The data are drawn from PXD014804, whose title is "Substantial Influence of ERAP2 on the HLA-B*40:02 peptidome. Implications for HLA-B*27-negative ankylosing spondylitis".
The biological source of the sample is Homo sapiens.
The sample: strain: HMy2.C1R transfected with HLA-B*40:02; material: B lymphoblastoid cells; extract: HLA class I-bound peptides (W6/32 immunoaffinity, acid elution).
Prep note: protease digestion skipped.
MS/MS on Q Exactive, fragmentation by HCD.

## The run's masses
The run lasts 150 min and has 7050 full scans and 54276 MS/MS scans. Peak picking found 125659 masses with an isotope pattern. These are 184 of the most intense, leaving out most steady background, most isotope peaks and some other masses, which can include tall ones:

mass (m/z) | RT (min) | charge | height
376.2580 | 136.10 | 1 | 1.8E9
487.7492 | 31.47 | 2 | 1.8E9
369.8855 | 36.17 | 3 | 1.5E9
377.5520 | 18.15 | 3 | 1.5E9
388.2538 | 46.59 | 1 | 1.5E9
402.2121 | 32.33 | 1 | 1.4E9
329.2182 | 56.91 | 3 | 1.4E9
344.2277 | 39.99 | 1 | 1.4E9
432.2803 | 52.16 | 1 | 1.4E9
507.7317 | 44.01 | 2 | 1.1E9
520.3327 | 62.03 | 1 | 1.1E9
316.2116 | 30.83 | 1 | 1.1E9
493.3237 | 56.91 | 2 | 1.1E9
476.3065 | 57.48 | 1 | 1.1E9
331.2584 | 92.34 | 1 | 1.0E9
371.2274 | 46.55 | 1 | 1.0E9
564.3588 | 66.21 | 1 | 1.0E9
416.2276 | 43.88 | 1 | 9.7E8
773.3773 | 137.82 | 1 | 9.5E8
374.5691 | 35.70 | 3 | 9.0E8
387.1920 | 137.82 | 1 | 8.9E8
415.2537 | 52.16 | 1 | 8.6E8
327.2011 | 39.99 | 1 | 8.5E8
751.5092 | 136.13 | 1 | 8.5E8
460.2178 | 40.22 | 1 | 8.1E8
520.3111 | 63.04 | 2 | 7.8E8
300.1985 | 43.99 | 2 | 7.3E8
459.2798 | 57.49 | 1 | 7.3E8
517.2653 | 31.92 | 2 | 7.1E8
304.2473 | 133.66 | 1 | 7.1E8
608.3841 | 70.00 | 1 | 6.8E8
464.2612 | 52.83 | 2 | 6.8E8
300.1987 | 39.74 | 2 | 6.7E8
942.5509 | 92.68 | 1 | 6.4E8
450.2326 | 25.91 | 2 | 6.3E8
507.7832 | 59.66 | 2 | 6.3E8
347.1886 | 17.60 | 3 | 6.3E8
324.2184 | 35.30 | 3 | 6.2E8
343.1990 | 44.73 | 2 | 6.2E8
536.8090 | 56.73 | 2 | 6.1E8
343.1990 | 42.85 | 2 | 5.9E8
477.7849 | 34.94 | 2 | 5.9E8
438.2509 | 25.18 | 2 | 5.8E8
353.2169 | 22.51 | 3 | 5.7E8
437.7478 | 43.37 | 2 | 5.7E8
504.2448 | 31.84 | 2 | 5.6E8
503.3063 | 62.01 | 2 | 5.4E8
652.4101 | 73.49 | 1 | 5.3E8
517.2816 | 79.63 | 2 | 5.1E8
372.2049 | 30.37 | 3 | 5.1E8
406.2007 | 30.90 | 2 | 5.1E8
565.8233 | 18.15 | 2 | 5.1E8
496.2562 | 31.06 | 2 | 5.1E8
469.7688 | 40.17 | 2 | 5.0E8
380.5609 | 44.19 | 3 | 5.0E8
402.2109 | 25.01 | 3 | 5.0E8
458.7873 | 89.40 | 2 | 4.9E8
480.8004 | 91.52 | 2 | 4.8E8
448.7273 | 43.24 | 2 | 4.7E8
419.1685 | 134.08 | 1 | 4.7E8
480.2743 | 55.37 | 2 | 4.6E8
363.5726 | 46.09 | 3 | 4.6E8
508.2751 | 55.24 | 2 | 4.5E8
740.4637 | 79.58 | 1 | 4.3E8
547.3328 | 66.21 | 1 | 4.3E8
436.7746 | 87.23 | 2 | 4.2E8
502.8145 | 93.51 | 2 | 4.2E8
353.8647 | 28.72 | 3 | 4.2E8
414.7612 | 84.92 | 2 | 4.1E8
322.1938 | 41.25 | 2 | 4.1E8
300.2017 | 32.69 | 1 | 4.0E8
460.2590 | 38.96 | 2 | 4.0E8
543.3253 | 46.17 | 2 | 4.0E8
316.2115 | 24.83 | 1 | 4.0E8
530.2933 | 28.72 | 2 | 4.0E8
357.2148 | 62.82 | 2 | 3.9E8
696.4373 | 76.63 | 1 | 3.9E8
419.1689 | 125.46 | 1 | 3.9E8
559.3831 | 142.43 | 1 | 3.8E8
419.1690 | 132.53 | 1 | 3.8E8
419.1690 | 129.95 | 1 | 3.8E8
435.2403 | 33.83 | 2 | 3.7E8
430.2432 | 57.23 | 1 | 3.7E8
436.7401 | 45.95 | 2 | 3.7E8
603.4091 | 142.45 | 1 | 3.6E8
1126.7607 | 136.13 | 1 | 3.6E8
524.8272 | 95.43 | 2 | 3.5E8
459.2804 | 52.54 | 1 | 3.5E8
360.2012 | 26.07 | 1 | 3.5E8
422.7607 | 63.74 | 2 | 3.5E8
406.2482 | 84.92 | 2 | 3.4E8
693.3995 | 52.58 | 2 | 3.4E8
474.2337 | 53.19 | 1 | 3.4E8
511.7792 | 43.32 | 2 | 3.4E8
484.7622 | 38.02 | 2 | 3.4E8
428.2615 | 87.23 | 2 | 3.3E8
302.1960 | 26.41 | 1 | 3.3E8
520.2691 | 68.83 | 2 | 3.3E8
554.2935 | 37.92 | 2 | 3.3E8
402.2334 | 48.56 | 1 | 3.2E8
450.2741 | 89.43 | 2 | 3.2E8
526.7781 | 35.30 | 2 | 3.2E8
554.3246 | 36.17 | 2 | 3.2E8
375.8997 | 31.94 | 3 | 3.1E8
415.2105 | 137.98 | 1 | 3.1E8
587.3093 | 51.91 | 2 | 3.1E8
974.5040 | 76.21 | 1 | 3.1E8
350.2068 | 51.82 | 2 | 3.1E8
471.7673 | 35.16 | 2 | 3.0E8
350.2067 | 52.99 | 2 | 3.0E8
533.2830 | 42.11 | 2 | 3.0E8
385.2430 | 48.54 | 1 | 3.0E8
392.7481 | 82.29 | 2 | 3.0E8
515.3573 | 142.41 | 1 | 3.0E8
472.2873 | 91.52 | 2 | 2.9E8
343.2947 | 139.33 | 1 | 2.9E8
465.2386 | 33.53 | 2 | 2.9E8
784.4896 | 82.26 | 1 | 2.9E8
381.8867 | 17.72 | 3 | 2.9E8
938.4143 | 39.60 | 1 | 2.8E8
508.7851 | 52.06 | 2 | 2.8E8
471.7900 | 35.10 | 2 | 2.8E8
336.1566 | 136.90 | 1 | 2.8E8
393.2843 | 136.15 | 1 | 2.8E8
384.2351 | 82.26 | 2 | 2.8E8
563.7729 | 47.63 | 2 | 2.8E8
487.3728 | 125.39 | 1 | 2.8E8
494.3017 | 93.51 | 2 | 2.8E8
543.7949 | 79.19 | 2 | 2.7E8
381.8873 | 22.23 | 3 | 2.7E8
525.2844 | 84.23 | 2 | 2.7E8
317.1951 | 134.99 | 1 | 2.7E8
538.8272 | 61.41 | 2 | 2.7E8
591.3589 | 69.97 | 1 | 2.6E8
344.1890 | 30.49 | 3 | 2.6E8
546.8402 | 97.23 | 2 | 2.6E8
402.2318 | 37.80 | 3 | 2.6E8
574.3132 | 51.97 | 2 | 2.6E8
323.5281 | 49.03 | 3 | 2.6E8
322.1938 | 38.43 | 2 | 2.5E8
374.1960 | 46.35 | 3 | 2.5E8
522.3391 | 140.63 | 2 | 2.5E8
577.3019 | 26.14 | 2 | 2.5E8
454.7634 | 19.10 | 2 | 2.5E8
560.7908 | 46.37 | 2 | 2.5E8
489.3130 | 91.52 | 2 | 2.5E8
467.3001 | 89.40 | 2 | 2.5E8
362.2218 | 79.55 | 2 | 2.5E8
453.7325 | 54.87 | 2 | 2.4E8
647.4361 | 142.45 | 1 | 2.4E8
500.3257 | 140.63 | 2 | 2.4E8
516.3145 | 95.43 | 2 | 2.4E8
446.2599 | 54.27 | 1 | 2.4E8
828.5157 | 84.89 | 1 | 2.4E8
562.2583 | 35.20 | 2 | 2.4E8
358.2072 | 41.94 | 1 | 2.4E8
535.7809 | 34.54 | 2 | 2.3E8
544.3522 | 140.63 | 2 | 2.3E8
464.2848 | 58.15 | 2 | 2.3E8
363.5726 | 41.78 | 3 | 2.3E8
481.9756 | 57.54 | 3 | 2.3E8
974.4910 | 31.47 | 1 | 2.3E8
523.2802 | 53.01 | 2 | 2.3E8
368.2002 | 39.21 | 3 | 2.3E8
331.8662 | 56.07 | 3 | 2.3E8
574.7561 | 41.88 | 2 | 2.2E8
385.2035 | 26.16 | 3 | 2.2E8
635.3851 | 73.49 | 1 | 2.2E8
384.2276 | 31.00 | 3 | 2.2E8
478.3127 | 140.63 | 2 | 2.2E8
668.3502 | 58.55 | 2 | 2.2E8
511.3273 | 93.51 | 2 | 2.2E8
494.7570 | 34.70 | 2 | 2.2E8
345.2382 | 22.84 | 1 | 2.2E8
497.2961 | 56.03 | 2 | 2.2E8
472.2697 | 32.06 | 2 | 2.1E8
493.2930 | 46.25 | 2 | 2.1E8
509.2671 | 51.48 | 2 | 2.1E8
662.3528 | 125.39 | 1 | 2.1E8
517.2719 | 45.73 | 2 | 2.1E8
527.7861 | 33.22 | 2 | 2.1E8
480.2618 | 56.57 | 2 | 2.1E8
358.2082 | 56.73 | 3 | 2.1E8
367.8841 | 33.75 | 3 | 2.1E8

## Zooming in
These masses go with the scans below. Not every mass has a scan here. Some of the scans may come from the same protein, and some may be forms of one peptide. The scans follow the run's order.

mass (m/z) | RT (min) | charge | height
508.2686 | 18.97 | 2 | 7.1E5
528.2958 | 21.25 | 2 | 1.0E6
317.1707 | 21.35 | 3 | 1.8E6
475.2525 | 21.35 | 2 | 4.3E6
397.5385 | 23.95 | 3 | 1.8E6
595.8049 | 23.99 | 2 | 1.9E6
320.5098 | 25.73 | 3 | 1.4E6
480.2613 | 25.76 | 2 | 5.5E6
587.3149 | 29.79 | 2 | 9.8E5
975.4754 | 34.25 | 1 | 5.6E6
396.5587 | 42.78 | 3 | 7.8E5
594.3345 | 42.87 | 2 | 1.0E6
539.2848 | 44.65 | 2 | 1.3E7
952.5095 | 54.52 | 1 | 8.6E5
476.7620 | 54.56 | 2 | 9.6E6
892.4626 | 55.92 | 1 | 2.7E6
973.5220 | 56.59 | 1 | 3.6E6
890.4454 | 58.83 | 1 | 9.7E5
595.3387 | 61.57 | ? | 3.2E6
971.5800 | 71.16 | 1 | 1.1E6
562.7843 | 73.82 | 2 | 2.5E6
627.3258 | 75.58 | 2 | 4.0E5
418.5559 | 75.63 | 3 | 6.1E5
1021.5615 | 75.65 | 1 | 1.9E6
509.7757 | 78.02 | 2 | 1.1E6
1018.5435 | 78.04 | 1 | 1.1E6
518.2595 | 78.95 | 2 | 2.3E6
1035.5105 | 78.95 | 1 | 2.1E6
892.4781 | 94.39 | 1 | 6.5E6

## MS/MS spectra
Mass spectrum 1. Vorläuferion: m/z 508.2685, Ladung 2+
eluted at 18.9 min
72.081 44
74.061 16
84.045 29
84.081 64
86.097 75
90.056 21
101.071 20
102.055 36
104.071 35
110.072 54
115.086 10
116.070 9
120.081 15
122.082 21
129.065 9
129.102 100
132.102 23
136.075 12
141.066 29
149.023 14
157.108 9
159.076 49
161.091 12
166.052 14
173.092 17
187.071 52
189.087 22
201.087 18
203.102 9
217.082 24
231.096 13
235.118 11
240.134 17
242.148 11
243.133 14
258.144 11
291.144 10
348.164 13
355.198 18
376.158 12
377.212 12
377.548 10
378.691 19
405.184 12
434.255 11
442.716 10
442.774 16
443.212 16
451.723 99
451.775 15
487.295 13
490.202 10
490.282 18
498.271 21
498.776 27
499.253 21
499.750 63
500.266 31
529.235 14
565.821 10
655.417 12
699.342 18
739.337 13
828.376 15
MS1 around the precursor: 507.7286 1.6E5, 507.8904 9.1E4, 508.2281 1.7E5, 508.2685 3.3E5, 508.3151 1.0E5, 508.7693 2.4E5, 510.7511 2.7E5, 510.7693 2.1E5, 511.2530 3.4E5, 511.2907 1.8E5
Likeliest peptide: RENEARQL
Estimated confidence: very likely, 90%
Fragment assignments: imm. L/I (86.097), parent-NH3^2 (499.750), imm. E (102.055), imm. E-H2O (84.045), y_1 (132.102), parent-H2O^2 (499.253), imm. Q (101.071), b_6^2 (378.691), b_4 (529.235), y_2-NH3 (243.133), b_6-NH3 (739.337), y_4 (487.295), y_2-H2O (242.148), b_7^2 (442.716)

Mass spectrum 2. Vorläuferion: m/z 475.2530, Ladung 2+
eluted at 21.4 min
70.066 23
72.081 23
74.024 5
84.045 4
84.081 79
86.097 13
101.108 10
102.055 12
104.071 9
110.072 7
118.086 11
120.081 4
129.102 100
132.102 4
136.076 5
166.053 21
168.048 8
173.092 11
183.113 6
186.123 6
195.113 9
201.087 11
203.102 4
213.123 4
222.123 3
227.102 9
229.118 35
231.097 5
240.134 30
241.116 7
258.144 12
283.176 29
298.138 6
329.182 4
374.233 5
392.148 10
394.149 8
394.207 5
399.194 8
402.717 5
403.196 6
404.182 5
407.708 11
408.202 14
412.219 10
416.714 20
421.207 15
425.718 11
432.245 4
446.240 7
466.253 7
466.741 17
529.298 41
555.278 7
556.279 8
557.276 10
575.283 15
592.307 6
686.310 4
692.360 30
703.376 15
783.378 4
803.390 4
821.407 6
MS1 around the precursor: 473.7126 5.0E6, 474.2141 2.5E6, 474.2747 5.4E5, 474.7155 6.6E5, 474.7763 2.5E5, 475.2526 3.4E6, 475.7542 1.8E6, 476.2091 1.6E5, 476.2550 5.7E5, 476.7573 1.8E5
Likeliest peptide: KEYPGKEV
Estimated confidence: near certain, 99%
Fragment assignments: imm. K-NH3 (84.081), y_5 (529.298), y_2-H2O (229.118), b_2-H2O (240.134), y_6 (692.360), int PGK (283.176), imm. V (72.081), imm. P (70.066), b_7^2 (416.714), parent-NH3^2 (466.741), b_3 (421.207), b_5 (575.283), b_6 (703.376), b_7-NH3^2 (408.202), imm. E (102.055), b_2 (258.144), y_1 (118.086), b_7-H2O^2 (407.708), a_1 (101.108), int PGKE (412.219), b_5-H2O (557.276), int YPGK (446.240), parent-H2O^2 (466.253), b_2-NH3 (241.116), int GK (186.123), b_3-H2O (403.196), y_7 (821.407), imm. Y (136.076), b_3-NH3 (404.182), imm. E-H2O (84.045), y_4 (432.245), y_7-H2O (803.390)

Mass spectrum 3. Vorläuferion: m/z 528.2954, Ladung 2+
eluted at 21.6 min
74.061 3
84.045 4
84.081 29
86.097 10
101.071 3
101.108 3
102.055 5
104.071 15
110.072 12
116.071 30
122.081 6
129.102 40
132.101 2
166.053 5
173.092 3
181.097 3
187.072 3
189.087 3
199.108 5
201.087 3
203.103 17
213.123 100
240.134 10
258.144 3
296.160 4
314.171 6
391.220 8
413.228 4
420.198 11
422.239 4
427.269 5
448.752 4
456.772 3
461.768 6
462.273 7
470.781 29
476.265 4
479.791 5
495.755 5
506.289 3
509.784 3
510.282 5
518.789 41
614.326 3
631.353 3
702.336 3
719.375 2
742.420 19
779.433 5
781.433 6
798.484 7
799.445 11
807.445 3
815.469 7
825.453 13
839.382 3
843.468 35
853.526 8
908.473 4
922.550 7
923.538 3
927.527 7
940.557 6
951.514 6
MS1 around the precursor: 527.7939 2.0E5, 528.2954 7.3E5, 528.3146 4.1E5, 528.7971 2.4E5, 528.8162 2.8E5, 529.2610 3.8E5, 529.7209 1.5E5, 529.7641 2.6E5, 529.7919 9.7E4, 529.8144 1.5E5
Likeliest peptide: RELSQKTPP
Estimated confidence: very likely, 95%
Fragment assignments: y_2 (213.123), b_7 (843.468), y_1 (116.071), imm. K-NH3 (84.081), b_6 (742.420), b_7-H2O (825.453), imm. L/I (86.097), a_7 (815.469), y_3 (314.171), imm. E (102.055), b_7^2 (422.239), imm. E-H2O (84.045), b_7-H2O^2 (413.228), y_3-H2O (296.160), imm. Q (101.071), b_5 (614.326), imm. T (74.061), imm. K (101.108)

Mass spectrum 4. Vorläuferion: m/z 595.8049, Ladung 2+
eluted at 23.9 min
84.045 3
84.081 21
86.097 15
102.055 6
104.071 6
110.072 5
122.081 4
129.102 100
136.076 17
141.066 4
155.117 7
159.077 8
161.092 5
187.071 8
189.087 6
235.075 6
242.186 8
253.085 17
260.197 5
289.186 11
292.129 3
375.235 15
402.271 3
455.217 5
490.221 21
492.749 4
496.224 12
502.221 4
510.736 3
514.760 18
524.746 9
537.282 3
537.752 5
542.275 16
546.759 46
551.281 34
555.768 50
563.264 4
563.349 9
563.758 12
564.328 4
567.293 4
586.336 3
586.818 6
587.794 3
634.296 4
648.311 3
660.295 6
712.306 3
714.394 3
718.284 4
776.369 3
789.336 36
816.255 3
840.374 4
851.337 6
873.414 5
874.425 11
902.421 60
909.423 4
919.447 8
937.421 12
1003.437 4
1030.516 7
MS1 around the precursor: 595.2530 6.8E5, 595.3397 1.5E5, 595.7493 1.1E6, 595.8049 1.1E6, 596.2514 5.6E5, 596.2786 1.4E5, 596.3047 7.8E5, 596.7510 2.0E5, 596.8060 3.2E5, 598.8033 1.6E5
Likeliest peptide: REASSEELKAA
Estimated confidence: near certain, 99%
Fragment assignments: b_8 (902.421), b_7 (789.336), b_10^2 (551.281), imm. K-NH3 (84.081), b_10-H2O^2 (542.275), imm. L/I (86.097), y_3 (289.186), a_8 (874.425), b_9 (1030.516), b_6 (660.295), imm. E (102.055), y_2 (161.092), y_4 (402.271), imm. E-H2O (84.045)

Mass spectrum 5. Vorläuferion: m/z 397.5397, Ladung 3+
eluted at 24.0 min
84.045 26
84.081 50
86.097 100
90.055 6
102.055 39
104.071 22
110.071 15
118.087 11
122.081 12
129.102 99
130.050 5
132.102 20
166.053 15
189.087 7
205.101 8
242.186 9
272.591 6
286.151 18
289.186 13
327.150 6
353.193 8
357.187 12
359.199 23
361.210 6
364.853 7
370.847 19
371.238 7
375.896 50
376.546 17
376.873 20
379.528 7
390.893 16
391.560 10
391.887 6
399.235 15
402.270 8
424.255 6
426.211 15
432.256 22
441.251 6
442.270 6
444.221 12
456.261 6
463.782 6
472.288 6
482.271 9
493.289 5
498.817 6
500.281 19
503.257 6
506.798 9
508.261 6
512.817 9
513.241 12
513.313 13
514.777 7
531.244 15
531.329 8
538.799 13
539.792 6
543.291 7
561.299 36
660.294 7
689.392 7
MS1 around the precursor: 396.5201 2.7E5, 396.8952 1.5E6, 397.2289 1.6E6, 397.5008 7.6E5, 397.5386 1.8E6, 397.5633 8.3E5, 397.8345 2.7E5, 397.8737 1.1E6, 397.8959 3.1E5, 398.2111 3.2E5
Same neutral mass as scan 4, in a different charge state and at about the same time. Shared peaks include that scan's b_6, y_3 and y_4.
Likeliest peptide: REASSEELKAA
Estimated confidence: near certain, 99%
Fragment assignments: imm. L/I (86.097), imm. K-NH3 (84.081), imm. E (102.055), imm. E-H2O (84.045), b_2 (286.151), b_5 (531.244), b_4-H2O (426.211), y_3 (289.186), b_4 (444.221), b_3 (357.187), b_5-H2O (513.241), y_4 (402.270), b_6 (660.294), a_5 (503.257), y_1 (90.055)
Probable co-eluting peptide: RELTKEGRSL/3 at m/z 396.89, with y_1 (132.102), b_3 (399.235), y_4 (432.256), b_4 (500.281), y_5 (561.299), y_6 (689.392)

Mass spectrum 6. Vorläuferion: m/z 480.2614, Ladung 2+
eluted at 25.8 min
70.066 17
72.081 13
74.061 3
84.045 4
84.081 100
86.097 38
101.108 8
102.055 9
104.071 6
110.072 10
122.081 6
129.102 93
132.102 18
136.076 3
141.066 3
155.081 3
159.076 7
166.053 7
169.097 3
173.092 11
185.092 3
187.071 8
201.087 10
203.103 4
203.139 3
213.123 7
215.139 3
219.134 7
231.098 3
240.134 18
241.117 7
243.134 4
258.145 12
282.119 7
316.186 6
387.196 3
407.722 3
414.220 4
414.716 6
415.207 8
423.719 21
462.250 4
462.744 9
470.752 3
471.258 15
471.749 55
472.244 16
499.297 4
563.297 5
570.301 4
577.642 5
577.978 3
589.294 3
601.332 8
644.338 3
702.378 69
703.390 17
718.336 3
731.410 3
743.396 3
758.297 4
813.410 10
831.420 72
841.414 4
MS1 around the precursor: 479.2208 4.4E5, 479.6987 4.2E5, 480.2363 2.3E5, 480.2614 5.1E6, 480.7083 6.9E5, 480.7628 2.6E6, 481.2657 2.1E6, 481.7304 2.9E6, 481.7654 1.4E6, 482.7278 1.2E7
Likeliest peptide: KETERPSI
Estimated confidence: near certain, 99%
Fragment assignments: imm. K-NH3 (84.081), y_7 (831.420), y_6 (702.378), parent-NH3^2 (471.749), imm. L/I (86.097), b_2-H2O (240.134), y_1 (132.102), imm. P (70.066), parent-H2O^2 (471.258), b_2 (258.145), y_7-H2O (813.410), imm. E (102.055), a_1 (101.108), y_5 (601.332), y_2 (219.134), b_2-NH3 (241.117), y_3 (316.186), b_7^2 (414.716), imm. E-H2O (84.045), int ET-CO (203.103), b_5 (644.338), int TER (387.196), imm. T (74.061), int ET (231.098), int PS (185.092)

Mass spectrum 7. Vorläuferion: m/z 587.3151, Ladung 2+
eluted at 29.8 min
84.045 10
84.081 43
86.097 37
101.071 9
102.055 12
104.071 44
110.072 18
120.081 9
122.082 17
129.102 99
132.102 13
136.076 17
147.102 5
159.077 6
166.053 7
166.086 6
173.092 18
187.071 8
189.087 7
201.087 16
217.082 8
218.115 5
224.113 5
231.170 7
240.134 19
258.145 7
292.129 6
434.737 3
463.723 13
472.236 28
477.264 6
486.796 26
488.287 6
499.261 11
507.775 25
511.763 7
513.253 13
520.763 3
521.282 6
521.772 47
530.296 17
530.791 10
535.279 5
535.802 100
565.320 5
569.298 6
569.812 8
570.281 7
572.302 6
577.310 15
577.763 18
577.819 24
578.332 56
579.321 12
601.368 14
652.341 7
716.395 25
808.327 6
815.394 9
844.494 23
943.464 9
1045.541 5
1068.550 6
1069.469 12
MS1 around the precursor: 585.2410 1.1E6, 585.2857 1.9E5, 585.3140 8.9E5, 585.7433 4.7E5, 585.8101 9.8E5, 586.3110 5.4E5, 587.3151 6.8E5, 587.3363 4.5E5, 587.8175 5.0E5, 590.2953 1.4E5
Likeliest peptide: KEKEHYQVL
Estimated confidence: near certain, 99%
Fragment assignments: b_8^2 (521.772), imm. K-NH3 (84.081), imm. L/I (86.097), b_7^2 (472.236), b_2-H2O (240.134), imm. H (110.072), imm. Y (136.076), b_8-NH3^2 (513.253), b_7-NH3^2 (463.723), y_1 (132.102), imm. E (102.055), imm. E-H2O (84.045), imm. Q (101.071), b_7 (943.464), b_5 (652.341), y_2 (231.170), b_2 (258.145), y_8 (1045.541)

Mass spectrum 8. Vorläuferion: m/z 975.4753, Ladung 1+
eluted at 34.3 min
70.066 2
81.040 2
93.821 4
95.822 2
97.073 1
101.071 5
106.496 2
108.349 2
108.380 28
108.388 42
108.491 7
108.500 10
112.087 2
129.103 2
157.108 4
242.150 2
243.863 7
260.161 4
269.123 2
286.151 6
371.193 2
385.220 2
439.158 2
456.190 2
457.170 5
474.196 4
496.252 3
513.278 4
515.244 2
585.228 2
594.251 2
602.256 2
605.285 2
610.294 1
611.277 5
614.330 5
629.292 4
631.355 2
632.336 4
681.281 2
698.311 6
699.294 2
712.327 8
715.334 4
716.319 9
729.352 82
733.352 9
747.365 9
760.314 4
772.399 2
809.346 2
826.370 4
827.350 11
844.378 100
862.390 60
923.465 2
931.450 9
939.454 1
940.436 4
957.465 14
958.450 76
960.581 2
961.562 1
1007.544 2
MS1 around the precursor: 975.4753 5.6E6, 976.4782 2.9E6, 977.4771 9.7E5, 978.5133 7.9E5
Likeliest peptide: IEDRDSQL
Estimated confidence: toss-up, 55%
Not ruled out: LEQGSNSQL [long shot, 35%]
Fragment assignments, taking the likeliest candidate: b_7 (844.378), parent-NH3 (958.450), y_7 (862.390), parent-H2O (957.465), b_7-NH3 (827.350), y_6 (733.352), b_6 (716.319), b_6-H2O (698.311), b_5-H2O (611.277), imm. Q (101.071), b_5 (629.292), int DRDS (474.196), y_2 (260.161), y_6-H2O (715.334), b_7-H2O (826.370), b_4-H2O (496.252), b_6-NH3 (699.294), imm. R-NH3 (112.087), y_2-H2O (242.150)

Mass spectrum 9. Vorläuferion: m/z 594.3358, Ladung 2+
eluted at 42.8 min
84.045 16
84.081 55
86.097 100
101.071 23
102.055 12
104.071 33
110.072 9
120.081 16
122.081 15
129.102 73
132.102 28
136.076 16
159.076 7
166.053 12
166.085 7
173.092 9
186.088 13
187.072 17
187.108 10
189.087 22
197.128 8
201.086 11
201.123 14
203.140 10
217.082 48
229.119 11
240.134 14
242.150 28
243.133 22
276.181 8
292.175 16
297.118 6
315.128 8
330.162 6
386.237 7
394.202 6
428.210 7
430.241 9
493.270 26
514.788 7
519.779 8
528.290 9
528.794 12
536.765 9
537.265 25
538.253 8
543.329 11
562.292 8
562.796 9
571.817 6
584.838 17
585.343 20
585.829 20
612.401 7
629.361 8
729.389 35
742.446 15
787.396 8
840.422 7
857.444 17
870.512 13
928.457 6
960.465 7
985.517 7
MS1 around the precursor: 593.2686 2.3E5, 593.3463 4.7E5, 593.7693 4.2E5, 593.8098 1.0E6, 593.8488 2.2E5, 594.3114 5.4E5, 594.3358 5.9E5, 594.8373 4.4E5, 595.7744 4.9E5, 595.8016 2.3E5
Likeliest peptide: KEKSGVIQDAL
Estimated confidence: near certain, 99%
Fragment assignments: imm. L/I (86.097), imm. K-NH3 (84.081), y_1 (132.102), b_9^2 (493.270), imm. Q (101.071), parent-NH3^2 (585.829), imm. E-H2O (84.045), b_7 (742.446), b_2-H2O (240.134), b_8 (870.512), imm. E (102.055), b_10^2 (528.794), y_2 (203.140), b_6 (629.361), int QDA (315.128), b_10-H2O^2 (519.779), b_3 (386.237), y_4-H2O (428.210), b_9 (985.517)

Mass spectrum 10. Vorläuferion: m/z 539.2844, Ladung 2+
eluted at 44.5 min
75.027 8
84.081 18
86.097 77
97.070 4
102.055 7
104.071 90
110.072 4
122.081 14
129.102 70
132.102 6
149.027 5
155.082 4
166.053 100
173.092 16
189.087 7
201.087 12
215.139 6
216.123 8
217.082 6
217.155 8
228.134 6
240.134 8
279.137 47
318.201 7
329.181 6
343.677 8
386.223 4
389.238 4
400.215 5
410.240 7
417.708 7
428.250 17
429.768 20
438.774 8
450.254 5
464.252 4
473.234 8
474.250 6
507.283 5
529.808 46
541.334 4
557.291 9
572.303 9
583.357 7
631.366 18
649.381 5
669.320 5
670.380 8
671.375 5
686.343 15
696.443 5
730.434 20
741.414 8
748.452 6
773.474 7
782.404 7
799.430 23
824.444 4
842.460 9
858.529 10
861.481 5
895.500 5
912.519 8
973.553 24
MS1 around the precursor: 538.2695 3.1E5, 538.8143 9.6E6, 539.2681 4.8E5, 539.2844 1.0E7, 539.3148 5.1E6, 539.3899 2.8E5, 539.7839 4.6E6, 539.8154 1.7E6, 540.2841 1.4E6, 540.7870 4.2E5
Likeliest peptide: SEKQVNILM[+15.9949]
Estimated confidence: near certain, 99%
Fragment assignments: y_1 (166.053), imm. L/I (86.097), y_2 (279.137), b_7 (799.430), imm. K-NH3 (84.081), b_6 (686.343), b_5 (572.303), b_6^2 (343.677), b_4 (473.234), b_8 (912.519), b_7-NH3 (782.404), imm. E (102.055), a_2 (189.087), y_2-CH4SO (215.139), b_2 (217.082), y_7 (861.481), parent-CH4SO^2 (507.283), b_7^2 (400.215), b_6-NH3 (669.320), y_5-CH4SO (541.334)

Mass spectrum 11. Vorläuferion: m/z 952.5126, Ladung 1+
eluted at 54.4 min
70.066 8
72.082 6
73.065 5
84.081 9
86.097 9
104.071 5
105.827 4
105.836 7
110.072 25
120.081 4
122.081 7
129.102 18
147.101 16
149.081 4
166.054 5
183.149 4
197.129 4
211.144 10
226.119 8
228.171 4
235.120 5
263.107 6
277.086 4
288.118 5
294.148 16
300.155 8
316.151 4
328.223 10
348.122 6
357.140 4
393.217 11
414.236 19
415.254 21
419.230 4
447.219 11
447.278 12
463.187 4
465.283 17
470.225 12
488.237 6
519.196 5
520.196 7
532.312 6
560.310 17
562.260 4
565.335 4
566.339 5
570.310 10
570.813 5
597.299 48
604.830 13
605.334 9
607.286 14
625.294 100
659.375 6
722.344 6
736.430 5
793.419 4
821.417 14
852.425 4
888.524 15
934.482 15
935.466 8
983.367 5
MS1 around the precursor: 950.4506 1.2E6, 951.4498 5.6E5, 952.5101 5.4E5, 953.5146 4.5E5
Likeliest peptide: SEASLHPVL
Estimated confidence: near certain, 99%
Fragment assignments: b_6 (625.294), a_6 (597.299), imm. H (110.072), y_4 (465.283), parent-H2O (934.482), b_6-H2O (607.286), b_8 (821.417), b_5-H2O (470.225), y_3 (328.223), imm. L/I (86.097), parent-NH3 (935.466), imm. P (70.066), imm. V (72.082), b_5 (488.237), b_7 (722.344), b_3 (288.118), y_7 (736.430), a_8 (793.419), b_4-H2O (357.140)

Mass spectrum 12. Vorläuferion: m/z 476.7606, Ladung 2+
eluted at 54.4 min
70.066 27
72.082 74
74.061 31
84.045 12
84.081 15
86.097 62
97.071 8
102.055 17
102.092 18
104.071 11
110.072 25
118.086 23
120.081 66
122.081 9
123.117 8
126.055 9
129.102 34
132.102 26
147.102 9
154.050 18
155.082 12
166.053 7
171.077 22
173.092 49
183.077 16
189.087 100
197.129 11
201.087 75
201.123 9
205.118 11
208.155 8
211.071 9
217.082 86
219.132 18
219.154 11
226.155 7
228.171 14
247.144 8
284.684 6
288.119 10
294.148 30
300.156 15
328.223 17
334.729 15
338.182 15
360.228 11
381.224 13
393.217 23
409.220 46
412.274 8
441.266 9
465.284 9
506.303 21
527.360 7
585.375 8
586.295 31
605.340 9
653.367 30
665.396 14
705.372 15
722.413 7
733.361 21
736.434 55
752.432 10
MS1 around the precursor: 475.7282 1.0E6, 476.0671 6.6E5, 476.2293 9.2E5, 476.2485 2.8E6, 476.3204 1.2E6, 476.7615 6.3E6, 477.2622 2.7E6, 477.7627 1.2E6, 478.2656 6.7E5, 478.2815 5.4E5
The same neutral mass as scan 11, at another charge and at about the same time. Shared peaks include scan 11's b_3, y_3, y_4 and y_7.
Likeliest peptide: SEASLHPVL
Estimated confidence: very likely, 85%
Not ruled out: AEVFIVKM[+15.9949] [long shot, 5%]
Fragment assignments, taking the likeliest candidate: a_2 (189.087), b_2 (217.082), imm. V (72.082), imm. L/I (86.097), y_7 (736.434), int ASLH (409.220), imm. P (70.066), y_1 (132.102), imm. H (110.072), y_3 (328.223), imm. E (102.055), int SLH (338.182), y_6 (665.396), imm. E-H2O (84.045), b_3 (288.119), y_4 (465.284)

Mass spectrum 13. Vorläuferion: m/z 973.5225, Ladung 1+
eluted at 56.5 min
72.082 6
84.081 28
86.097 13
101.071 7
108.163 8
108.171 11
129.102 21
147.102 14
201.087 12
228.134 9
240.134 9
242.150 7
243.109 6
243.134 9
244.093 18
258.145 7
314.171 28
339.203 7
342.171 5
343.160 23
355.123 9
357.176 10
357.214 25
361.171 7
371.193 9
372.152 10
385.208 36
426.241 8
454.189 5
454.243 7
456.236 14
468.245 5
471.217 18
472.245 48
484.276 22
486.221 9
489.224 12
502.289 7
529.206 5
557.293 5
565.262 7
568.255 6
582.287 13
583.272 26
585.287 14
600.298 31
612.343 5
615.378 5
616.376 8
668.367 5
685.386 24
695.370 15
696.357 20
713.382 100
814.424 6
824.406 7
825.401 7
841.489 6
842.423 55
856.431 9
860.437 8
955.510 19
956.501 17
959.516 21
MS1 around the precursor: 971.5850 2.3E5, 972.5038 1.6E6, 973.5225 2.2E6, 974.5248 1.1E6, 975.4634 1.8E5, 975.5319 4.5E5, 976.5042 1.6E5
Likeliest peptide: KEVDQIEL
Estimated confidence: near certain, 99%
Fragment assignments: b_6 (713.382), b_7 (842.423), b_4 (472.245), b_5 (600.298), imm. K-NH3 (84.081), b_5-NH3 (583.272), b_3 (357.214), a_6 (685.386), int VDQ (343.160), y_4-H2O (484.276), b_6-NH3 (696.357), parent-H2O (955.510), int DQ (244.093), parent-NH3 (956.501), b_6-H2O (695.370), imm. L/I (86.097), b_5-H2O (582.287), int DQI (357.176), int QIE (371.193), y_2-H2O (243.134), int DQIE (486.221), b_7-NH3 (825.401), b_2 (258.145), b_7-H2O (824.406), y_4 (502.289), imm. Q (101.071), int QI (242.150), imm. V (72.082)

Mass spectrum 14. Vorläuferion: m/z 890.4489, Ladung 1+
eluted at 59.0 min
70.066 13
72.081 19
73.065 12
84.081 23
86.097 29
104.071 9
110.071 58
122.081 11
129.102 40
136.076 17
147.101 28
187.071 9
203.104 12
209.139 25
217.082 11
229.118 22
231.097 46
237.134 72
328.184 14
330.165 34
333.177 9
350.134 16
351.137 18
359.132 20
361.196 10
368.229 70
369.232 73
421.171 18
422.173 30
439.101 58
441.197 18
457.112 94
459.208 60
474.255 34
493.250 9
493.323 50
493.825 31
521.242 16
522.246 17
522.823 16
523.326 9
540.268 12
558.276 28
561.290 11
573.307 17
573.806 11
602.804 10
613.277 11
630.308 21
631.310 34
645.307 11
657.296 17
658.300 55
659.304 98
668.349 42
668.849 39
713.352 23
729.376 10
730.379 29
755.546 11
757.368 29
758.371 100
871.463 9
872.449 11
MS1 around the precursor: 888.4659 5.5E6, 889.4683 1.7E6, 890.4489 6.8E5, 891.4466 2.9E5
Likeliest peptide: TEVEVSNL
Estimated confidence: near certain, 99%
Fragment assignments: b_4 (459.208), b_2 (231.097), b_3 (330.165), imm. L/I (86.097), b_5 (558.276), imm. V (72.081), b_4-H2O (441.197), b_5-H2O (540.268), a_2 (203.104), y_5 (561.290), b_6 (645.307), y_3 (333.177)

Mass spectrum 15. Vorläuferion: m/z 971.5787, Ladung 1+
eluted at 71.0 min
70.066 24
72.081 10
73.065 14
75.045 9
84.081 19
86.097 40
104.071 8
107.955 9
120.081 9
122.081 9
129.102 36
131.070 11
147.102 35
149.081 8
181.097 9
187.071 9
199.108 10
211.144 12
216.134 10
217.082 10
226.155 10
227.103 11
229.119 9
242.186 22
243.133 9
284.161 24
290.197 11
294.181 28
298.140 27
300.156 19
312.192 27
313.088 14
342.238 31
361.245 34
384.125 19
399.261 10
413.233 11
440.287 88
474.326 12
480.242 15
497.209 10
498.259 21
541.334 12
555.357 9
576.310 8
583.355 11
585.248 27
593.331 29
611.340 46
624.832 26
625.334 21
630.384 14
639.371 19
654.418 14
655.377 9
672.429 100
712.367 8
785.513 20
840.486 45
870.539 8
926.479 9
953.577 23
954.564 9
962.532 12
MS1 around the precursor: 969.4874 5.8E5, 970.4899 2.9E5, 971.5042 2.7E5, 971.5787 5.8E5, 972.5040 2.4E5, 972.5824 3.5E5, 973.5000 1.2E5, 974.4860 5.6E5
Likeliest peptide: GEIPTLKTL
Estimated confidence: near certain, 99%
Fragment assignments: y_6 (672.429), int PTLK (440.287), b_6 (611.340), b_8 (840.486), imm. L/I (86.097), y_3 (361.245), b_6-H2O (593.331), int IPT-H2O (294.181), int IPT (312.192), imm. P (70.066), b_5 (498.259), y_7 (785.513), b_3 (300.156), imm. K-NH3 (84.081), b_5-H2O (480.242), y_6-H2O (654.418), y_4 (474.326), int PTLKT (541.334), b_2 (187.071)

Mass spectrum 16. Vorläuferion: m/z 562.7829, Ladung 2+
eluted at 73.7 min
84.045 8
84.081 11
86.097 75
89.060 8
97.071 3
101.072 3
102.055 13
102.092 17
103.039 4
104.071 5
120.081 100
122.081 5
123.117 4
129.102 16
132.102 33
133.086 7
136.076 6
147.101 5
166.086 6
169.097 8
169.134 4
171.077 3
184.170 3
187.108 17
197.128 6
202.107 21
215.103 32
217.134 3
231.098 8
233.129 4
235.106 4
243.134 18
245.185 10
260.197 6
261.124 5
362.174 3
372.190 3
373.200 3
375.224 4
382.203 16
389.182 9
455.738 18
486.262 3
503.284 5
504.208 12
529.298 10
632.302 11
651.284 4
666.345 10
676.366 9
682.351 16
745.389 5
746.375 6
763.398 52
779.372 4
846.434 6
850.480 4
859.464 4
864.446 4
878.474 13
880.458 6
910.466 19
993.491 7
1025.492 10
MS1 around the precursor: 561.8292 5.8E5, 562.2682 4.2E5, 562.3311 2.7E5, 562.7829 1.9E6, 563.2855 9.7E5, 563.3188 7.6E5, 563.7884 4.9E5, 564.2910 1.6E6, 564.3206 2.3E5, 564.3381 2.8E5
Likeliest peptide: VDFPYQDKL
Estimated confidence: near certain, 99%
Fragment assignments: imm. F (120.081), imm. L/I (86.097), y_6 (763.398), y_1 (132.102), b_2 (215.103), y_7 (910.466), y_7^2 (455.738), a_2 (187.108), y_6^2 (382.203), int PYQD (504.208), imm. K-NH3 (84.081), int PYQDK (632.302), y_8 (1025.492), y_5 (666.345), int PYQ (389.182), imm. Q-NH3 (84.045), y_6-NH3 (746.375), imm. Y (136.076), y_2 (260.197), y_6-H2O (745.389), y_4 (503.284), int PY (261.124), y_3 (375.224), int PY-CO (233.129), y_6-H2O^2 (373.200), b_3 (362.174), imm. Q (101.072), int QDK (372.190)

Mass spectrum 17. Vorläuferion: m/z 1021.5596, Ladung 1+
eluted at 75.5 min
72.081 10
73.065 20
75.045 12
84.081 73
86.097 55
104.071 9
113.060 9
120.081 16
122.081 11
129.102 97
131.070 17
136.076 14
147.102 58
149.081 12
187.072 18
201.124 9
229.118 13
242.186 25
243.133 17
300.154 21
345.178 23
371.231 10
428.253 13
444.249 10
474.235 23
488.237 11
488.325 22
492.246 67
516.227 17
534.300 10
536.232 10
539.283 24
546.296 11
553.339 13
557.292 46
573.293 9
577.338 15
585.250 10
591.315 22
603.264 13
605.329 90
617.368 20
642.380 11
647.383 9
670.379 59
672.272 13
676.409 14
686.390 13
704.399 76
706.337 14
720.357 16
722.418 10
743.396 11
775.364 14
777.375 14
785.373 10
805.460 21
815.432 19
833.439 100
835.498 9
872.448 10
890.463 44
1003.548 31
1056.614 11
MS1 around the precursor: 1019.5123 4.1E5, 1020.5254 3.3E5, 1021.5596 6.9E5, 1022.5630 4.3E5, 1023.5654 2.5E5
Likeliest peptide: GELKELYGL
Estimated confidence: near certain, 99%
Fragment assignments: b_7 (833.439), y_6-H2O (704.399), imm. K-NH3 (84.081), b_6 (670.379), imm. L/I (86.097), b_5 (557.292), b_8 (890.463), parent-H2O (1003.548), b_5-H2O (539.283), b_3 (300.154), b_7-H2O (815.432), b_2 (187.072), imm. Y (136.076), b_4 (428.253), a_6 (642.380), y_6 (722.418), b_8-H2O (872.448), int ELK (371.231), y_7 (835.498)

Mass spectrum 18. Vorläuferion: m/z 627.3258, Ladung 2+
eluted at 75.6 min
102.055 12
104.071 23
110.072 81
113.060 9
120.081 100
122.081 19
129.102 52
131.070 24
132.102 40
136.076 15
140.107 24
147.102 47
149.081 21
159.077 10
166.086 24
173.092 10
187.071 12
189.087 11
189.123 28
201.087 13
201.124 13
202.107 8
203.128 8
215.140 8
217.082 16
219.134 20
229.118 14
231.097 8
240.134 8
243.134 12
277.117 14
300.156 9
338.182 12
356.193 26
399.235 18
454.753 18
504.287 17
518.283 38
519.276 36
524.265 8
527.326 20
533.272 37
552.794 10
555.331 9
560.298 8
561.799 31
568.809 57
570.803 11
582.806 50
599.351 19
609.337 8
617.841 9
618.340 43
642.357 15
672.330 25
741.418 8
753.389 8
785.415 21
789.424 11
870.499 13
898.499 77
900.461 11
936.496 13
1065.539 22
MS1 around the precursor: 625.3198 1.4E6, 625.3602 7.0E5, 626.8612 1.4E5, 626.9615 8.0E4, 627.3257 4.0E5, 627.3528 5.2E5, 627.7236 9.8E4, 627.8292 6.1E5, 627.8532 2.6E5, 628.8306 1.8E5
Likeliest peptide: REIKDFFEVA
Estimated confidence: very likely, 90%
Fragment assignments: imm. F (120.081), b_9^2 (582.806), b_8^2 (533.272), y_2 (189.123), b_8 (1065.539), b_4 (527.326), b_3 (399.235), b_5 (642.357), b_7 (936.496), imm. E (102.055), b_6 (789.424), y_3-H2O (300.156), b_8-H2O^2 (524.265)

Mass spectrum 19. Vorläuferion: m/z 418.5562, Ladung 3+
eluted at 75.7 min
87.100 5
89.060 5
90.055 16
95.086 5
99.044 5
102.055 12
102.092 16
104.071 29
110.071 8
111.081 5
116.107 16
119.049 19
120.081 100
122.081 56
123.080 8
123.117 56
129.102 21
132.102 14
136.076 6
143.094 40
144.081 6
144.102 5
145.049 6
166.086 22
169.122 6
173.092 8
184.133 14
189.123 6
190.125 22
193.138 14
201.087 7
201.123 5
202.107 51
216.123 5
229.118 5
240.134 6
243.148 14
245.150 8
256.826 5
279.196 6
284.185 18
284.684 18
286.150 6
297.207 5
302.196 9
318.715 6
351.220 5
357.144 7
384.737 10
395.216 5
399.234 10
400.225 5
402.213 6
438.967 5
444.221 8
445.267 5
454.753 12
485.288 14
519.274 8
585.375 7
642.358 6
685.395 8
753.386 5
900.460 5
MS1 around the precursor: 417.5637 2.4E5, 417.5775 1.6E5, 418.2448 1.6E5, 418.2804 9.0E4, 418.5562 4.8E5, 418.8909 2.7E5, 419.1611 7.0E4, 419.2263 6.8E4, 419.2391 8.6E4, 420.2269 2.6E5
The same neutral mass as scan 18, in a different charge state and at about the same time. The peaks in common include that scan's b_3, b_5 and y_2.
Likeliest peptide: REIKDFFEVA
Estimated confidence: near certain, 99%
Fragment assignments: imm. F (120.081), y_1 (90.055), imm. E (102.055), b_3 (399.234), y_2 (189.123), b_5 (642.358), b_2 (286.150), b_6^2 (395.216)

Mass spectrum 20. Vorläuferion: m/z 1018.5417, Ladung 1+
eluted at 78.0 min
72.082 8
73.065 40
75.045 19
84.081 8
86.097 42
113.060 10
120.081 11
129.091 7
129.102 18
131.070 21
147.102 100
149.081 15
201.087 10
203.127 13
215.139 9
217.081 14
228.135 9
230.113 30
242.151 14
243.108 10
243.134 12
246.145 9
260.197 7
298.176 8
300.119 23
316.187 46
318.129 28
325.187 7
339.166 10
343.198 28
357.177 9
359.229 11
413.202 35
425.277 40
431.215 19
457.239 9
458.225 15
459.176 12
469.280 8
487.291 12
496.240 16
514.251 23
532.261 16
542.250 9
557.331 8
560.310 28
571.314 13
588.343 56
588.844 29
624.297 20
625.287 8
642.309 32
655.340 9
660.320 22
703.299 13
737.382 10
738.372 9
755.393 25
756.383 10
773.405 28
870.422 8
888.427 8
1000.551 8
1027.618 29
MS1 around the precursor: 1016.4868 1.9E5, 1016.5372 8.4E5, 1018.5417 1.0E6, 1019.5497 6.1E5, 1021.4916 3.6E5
Likeliest peptide: SETITQLNL
Estimated confidence: near certain, 99%
Fragment assignments: y_5 (588.343), int TIT (316.187), imm. L/I (86.097), b_4-H2O (413.202), b_6-H2O (642.309), b_3 (318.129), b_7 (773.405), int ITQ (343.198), b_7-H2O (755.393), b_5-H2O (514.251), b_6 (660.320), b_4 (431.215), b_5 (532.261), b_2 (217.081), y_5-NH3 (571.314), y_4 (487.291), y_3 (359.229), b_7-NH3 (756.383), int TQLN (457.239), y_2-H2O (228.135), y_2 (246.145), b_8-NH3 (870.422), y_4-H2O (469.280), int TIT-H2O (298.176), int ITQ-H2O (325.187)

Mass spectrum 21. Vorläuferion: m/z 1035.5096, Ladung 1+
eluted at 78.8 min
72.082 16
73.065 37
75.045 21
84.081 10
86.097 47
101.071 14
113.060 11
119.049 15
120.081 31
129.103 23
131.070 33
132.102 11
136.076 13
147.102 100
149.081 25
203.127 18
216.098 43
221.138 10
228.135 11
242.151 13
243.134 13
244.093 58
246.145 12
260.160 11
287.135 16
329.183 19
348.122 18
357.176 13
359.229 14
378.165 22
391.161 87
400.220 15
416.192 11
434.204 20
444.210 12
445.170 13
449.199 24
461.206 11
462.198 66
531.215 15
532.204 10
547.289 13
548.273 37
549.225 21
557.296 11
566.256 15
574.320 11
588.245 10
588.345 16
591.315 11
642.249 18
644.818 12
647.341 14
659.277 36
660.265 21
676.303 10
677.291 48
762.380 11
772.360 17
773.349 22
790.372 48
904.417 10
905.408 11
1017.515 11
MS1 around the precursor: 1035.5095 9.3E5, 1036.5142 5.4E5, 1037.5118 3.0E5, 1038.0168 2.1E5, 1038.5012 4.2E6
Likeliest peptide: NEFASQINL
Estimated confidence: near certain, 99%
Fragment assignments: b_3 (391.161), b_4 (462.198), b_2 (244.093), b_7 (790.372), b_6 (677.291), imm. L/I (86.097), a_2 (216.098), b_6-H2O (659.277), imm. F (120.081), b_7-NH3 (773.349), b_6-NH3 (660.265), b_5 (549.225), a_4 (434.204), int SQI (329.183), b_7-H2O (772.360), int ASQ (287.135), int ASQI (400.220), b_5-H2O (531.215), imm. Q (101.071), y_3 (359.229), b_4-NH3 (445.170), int QI (242.151), y_2 (246.145), y_5 (574.320), a_7 (762.380), y_1 (132.102), y_2-H2O (228.135), y_5-NH3 (557.296), b_5-NH3 (532.204), b_8 (904.417)

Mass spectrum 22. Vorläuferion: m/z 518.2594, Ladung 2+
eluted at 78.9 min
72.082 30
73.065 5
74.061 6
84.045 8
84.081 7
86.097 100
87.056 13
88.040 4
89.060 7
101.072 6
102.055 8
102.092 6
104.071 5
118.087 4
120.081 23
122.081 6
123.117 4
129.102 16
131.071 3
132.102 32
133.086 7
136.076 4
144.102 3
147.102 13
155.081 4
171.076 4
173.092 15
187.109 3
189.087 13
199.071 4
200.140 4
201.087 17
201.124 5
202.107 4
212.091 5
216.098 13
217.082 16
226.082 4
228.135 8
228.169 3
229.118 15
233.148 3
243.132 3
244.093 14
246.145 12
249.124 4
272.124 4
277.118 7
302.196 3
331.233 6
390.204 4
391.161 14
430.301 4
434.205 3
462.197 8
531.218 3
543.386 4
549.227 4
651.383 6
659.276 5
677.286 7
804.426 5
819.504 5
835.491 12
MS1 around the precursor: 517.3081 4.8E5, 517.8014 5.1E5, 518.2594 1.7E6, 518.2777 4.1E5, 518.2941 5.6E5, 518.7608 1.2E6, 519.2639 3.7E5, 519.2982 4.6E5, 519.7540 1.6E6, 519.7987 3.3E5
Same neutral mass as scan 21, in a different charge state and at about the same time. The peaks in common include that scan's b_2, b_3, b_4, b_5, b_6, y_1 and y_2.
Likeliest peptide: NEFASQINL
Estimated confidence: near certain, 99%
Fragment assignments: imm. L/I (86.097), y_1 (132.102), imm. F (120.081), y_2-NH3 (229.118), b_3 (391.161), b_2 (244.093), a_1 (87.056), a_2 (216.098), y_2 (246.145), b_4 (462.197), imm. E (102.055), y_2-H2O (228.135), imm. E-H2O (84.045), int EF (277.118), b_6 (677.286), imm. Q (101.072), b_6-H2O (659.276), b_2-H2O (226.082), int EF-CO (249.124), b_5 (549.227), b_5-H2O (531.218), a_4 (434.205)

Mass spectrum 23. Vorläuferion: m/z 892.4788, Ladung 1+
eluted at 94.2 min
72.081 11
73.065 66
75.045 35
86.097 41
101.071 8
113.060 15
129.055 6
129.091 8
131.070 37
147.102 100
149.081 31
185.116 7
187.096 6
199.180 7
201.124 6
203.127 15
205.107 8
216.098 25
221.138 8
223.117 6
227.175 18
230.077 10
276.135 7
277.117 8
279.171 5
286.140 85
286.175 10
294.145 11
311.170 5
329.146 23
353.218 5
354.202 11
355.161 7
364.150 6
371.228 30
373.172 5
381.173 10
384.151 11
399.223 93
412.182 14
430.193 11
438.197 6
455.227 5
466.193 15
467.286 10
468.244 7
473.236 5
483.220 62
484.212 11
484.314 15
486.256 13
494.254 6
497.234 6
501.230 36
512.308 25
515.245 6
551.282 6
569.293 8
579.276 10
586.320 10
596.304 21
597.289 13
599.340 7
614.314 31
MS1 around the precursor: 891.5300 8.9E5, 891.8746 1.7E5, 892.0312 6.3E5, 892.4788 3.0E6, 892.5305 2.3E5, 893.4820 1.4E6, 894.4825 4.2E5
Likeliest peptide: GDLLISQF
Estimated confidence: likely, 80%
Fragment assignments: b_4 (399.223), b_3 (286.140), imm. L/I (86.097), a_4 (371.228), b_5 (512.308), a_5 (484.314), y_2 (294.145), y_3 (381.173), imm. Q (101.071), y_2-H2O (276.135), b_6 (599.340)

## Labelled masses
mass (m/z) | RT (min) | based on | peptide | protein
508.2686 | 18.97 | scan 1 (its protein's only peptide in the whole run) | RENEARQL | CCDC174 (rests on one peptide)
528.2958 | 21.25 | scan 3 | RELSQKTPP | ACTL6A (or a close relative)
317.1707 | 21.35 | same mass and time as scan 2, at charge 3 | KEYPGKEV | EXOC1
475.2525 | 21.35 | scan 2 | KEYPGKEV | EXOC1
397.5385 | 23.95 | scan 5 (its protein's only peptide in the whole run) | REASSEELKAA | DNAJC11 (rests on one peptide)
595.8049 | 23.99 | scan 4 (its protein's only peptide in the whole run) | REASSEELKAA | DNAJC11 (rests on one peptide)
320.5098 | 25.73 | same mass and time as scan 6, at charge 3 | KETERPSI | ANLN
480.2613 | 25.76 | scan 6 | KETERPSI | ANLN
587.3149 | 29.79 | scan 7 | KEKEHYQVL | KTN1
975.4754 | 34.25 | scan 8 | IEDRDSQL (uncertain) | -
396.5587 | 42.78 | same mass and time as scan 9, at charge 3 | KEKSGVIQDAL | KTN1
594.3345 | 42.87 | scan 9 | KEKSGVIQDAL | KTN1
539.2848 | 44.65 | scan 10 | SEKQVNILM[+15.9949] | EXOC1
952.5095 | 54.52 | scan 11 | SEASLHPVL | ACTL6A
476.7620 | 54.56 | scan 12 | SEASLHPVL | ACTL6A
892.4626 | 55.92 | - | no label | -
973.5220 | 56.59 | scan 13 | KEVDQIEL | EXOC1
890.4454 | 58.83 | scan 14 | TEVEVSNL | ANLN
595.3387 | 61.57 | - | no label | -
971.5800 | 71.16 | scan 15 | GEIPTLKTL | SKP2
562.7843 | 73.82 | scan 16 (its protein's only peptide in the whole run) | VDFPYQDKL | CHAC2 (rests on one peptide)
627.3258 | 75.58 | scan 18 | REIKDFFEVA | EXOC1
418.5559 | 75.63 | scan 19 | REIKDFFEVA | EXOC1
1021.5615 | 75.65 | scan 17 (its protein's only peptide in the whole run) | GELKELYGL | ACBD7 (rests on one peptide)
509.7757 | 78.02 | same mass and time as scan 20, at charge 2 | SETITQLNL | SKP2
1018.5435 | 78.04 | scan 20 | SETITQLNL | SKP2
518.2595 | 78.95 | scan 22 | NEFASQINL | EIF3D
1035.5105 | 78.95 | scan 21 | NEFASQINL | EIF3D
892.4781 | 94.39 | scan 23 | GDLLISQF (uncertain) | ARHGEF2, if the peptide is right

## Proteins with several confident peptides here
- Scans 2, 10, 13, 18 and 19: 4 peptides of Exocyst complex component 1 (EXOC1, Q9NV70). These scans cover residues 210-218, 226-233, 420-429 and 814-821 of its 894 residues.
- Scans 3, 11 and 12: 2 peptides of Actin-like protein 6A (ACTL6A, O96019). These scans cover residues 113-121 and 366-374 of its 429 residues. 1 of the peptides could also come from a close relative.
- Scans 6 and 14: 2 peptides of Anillin (ANLN, Q9NQW6). These scans cover residues 75-82 and 682-689 of its 1124 residues.
- Scans 7 and 9: 2 peptides of Kinectin (KTN1, Q86UP2). These scans cover residues 309-319 and 1348-1356 of its 1357 residues.
- Scans 15 and 20: 2 peptides of S-phase kinase-associated protein 2 (SKP2, Q13309). These scans cover residues 282-290 and 357-365 of its 424 residues.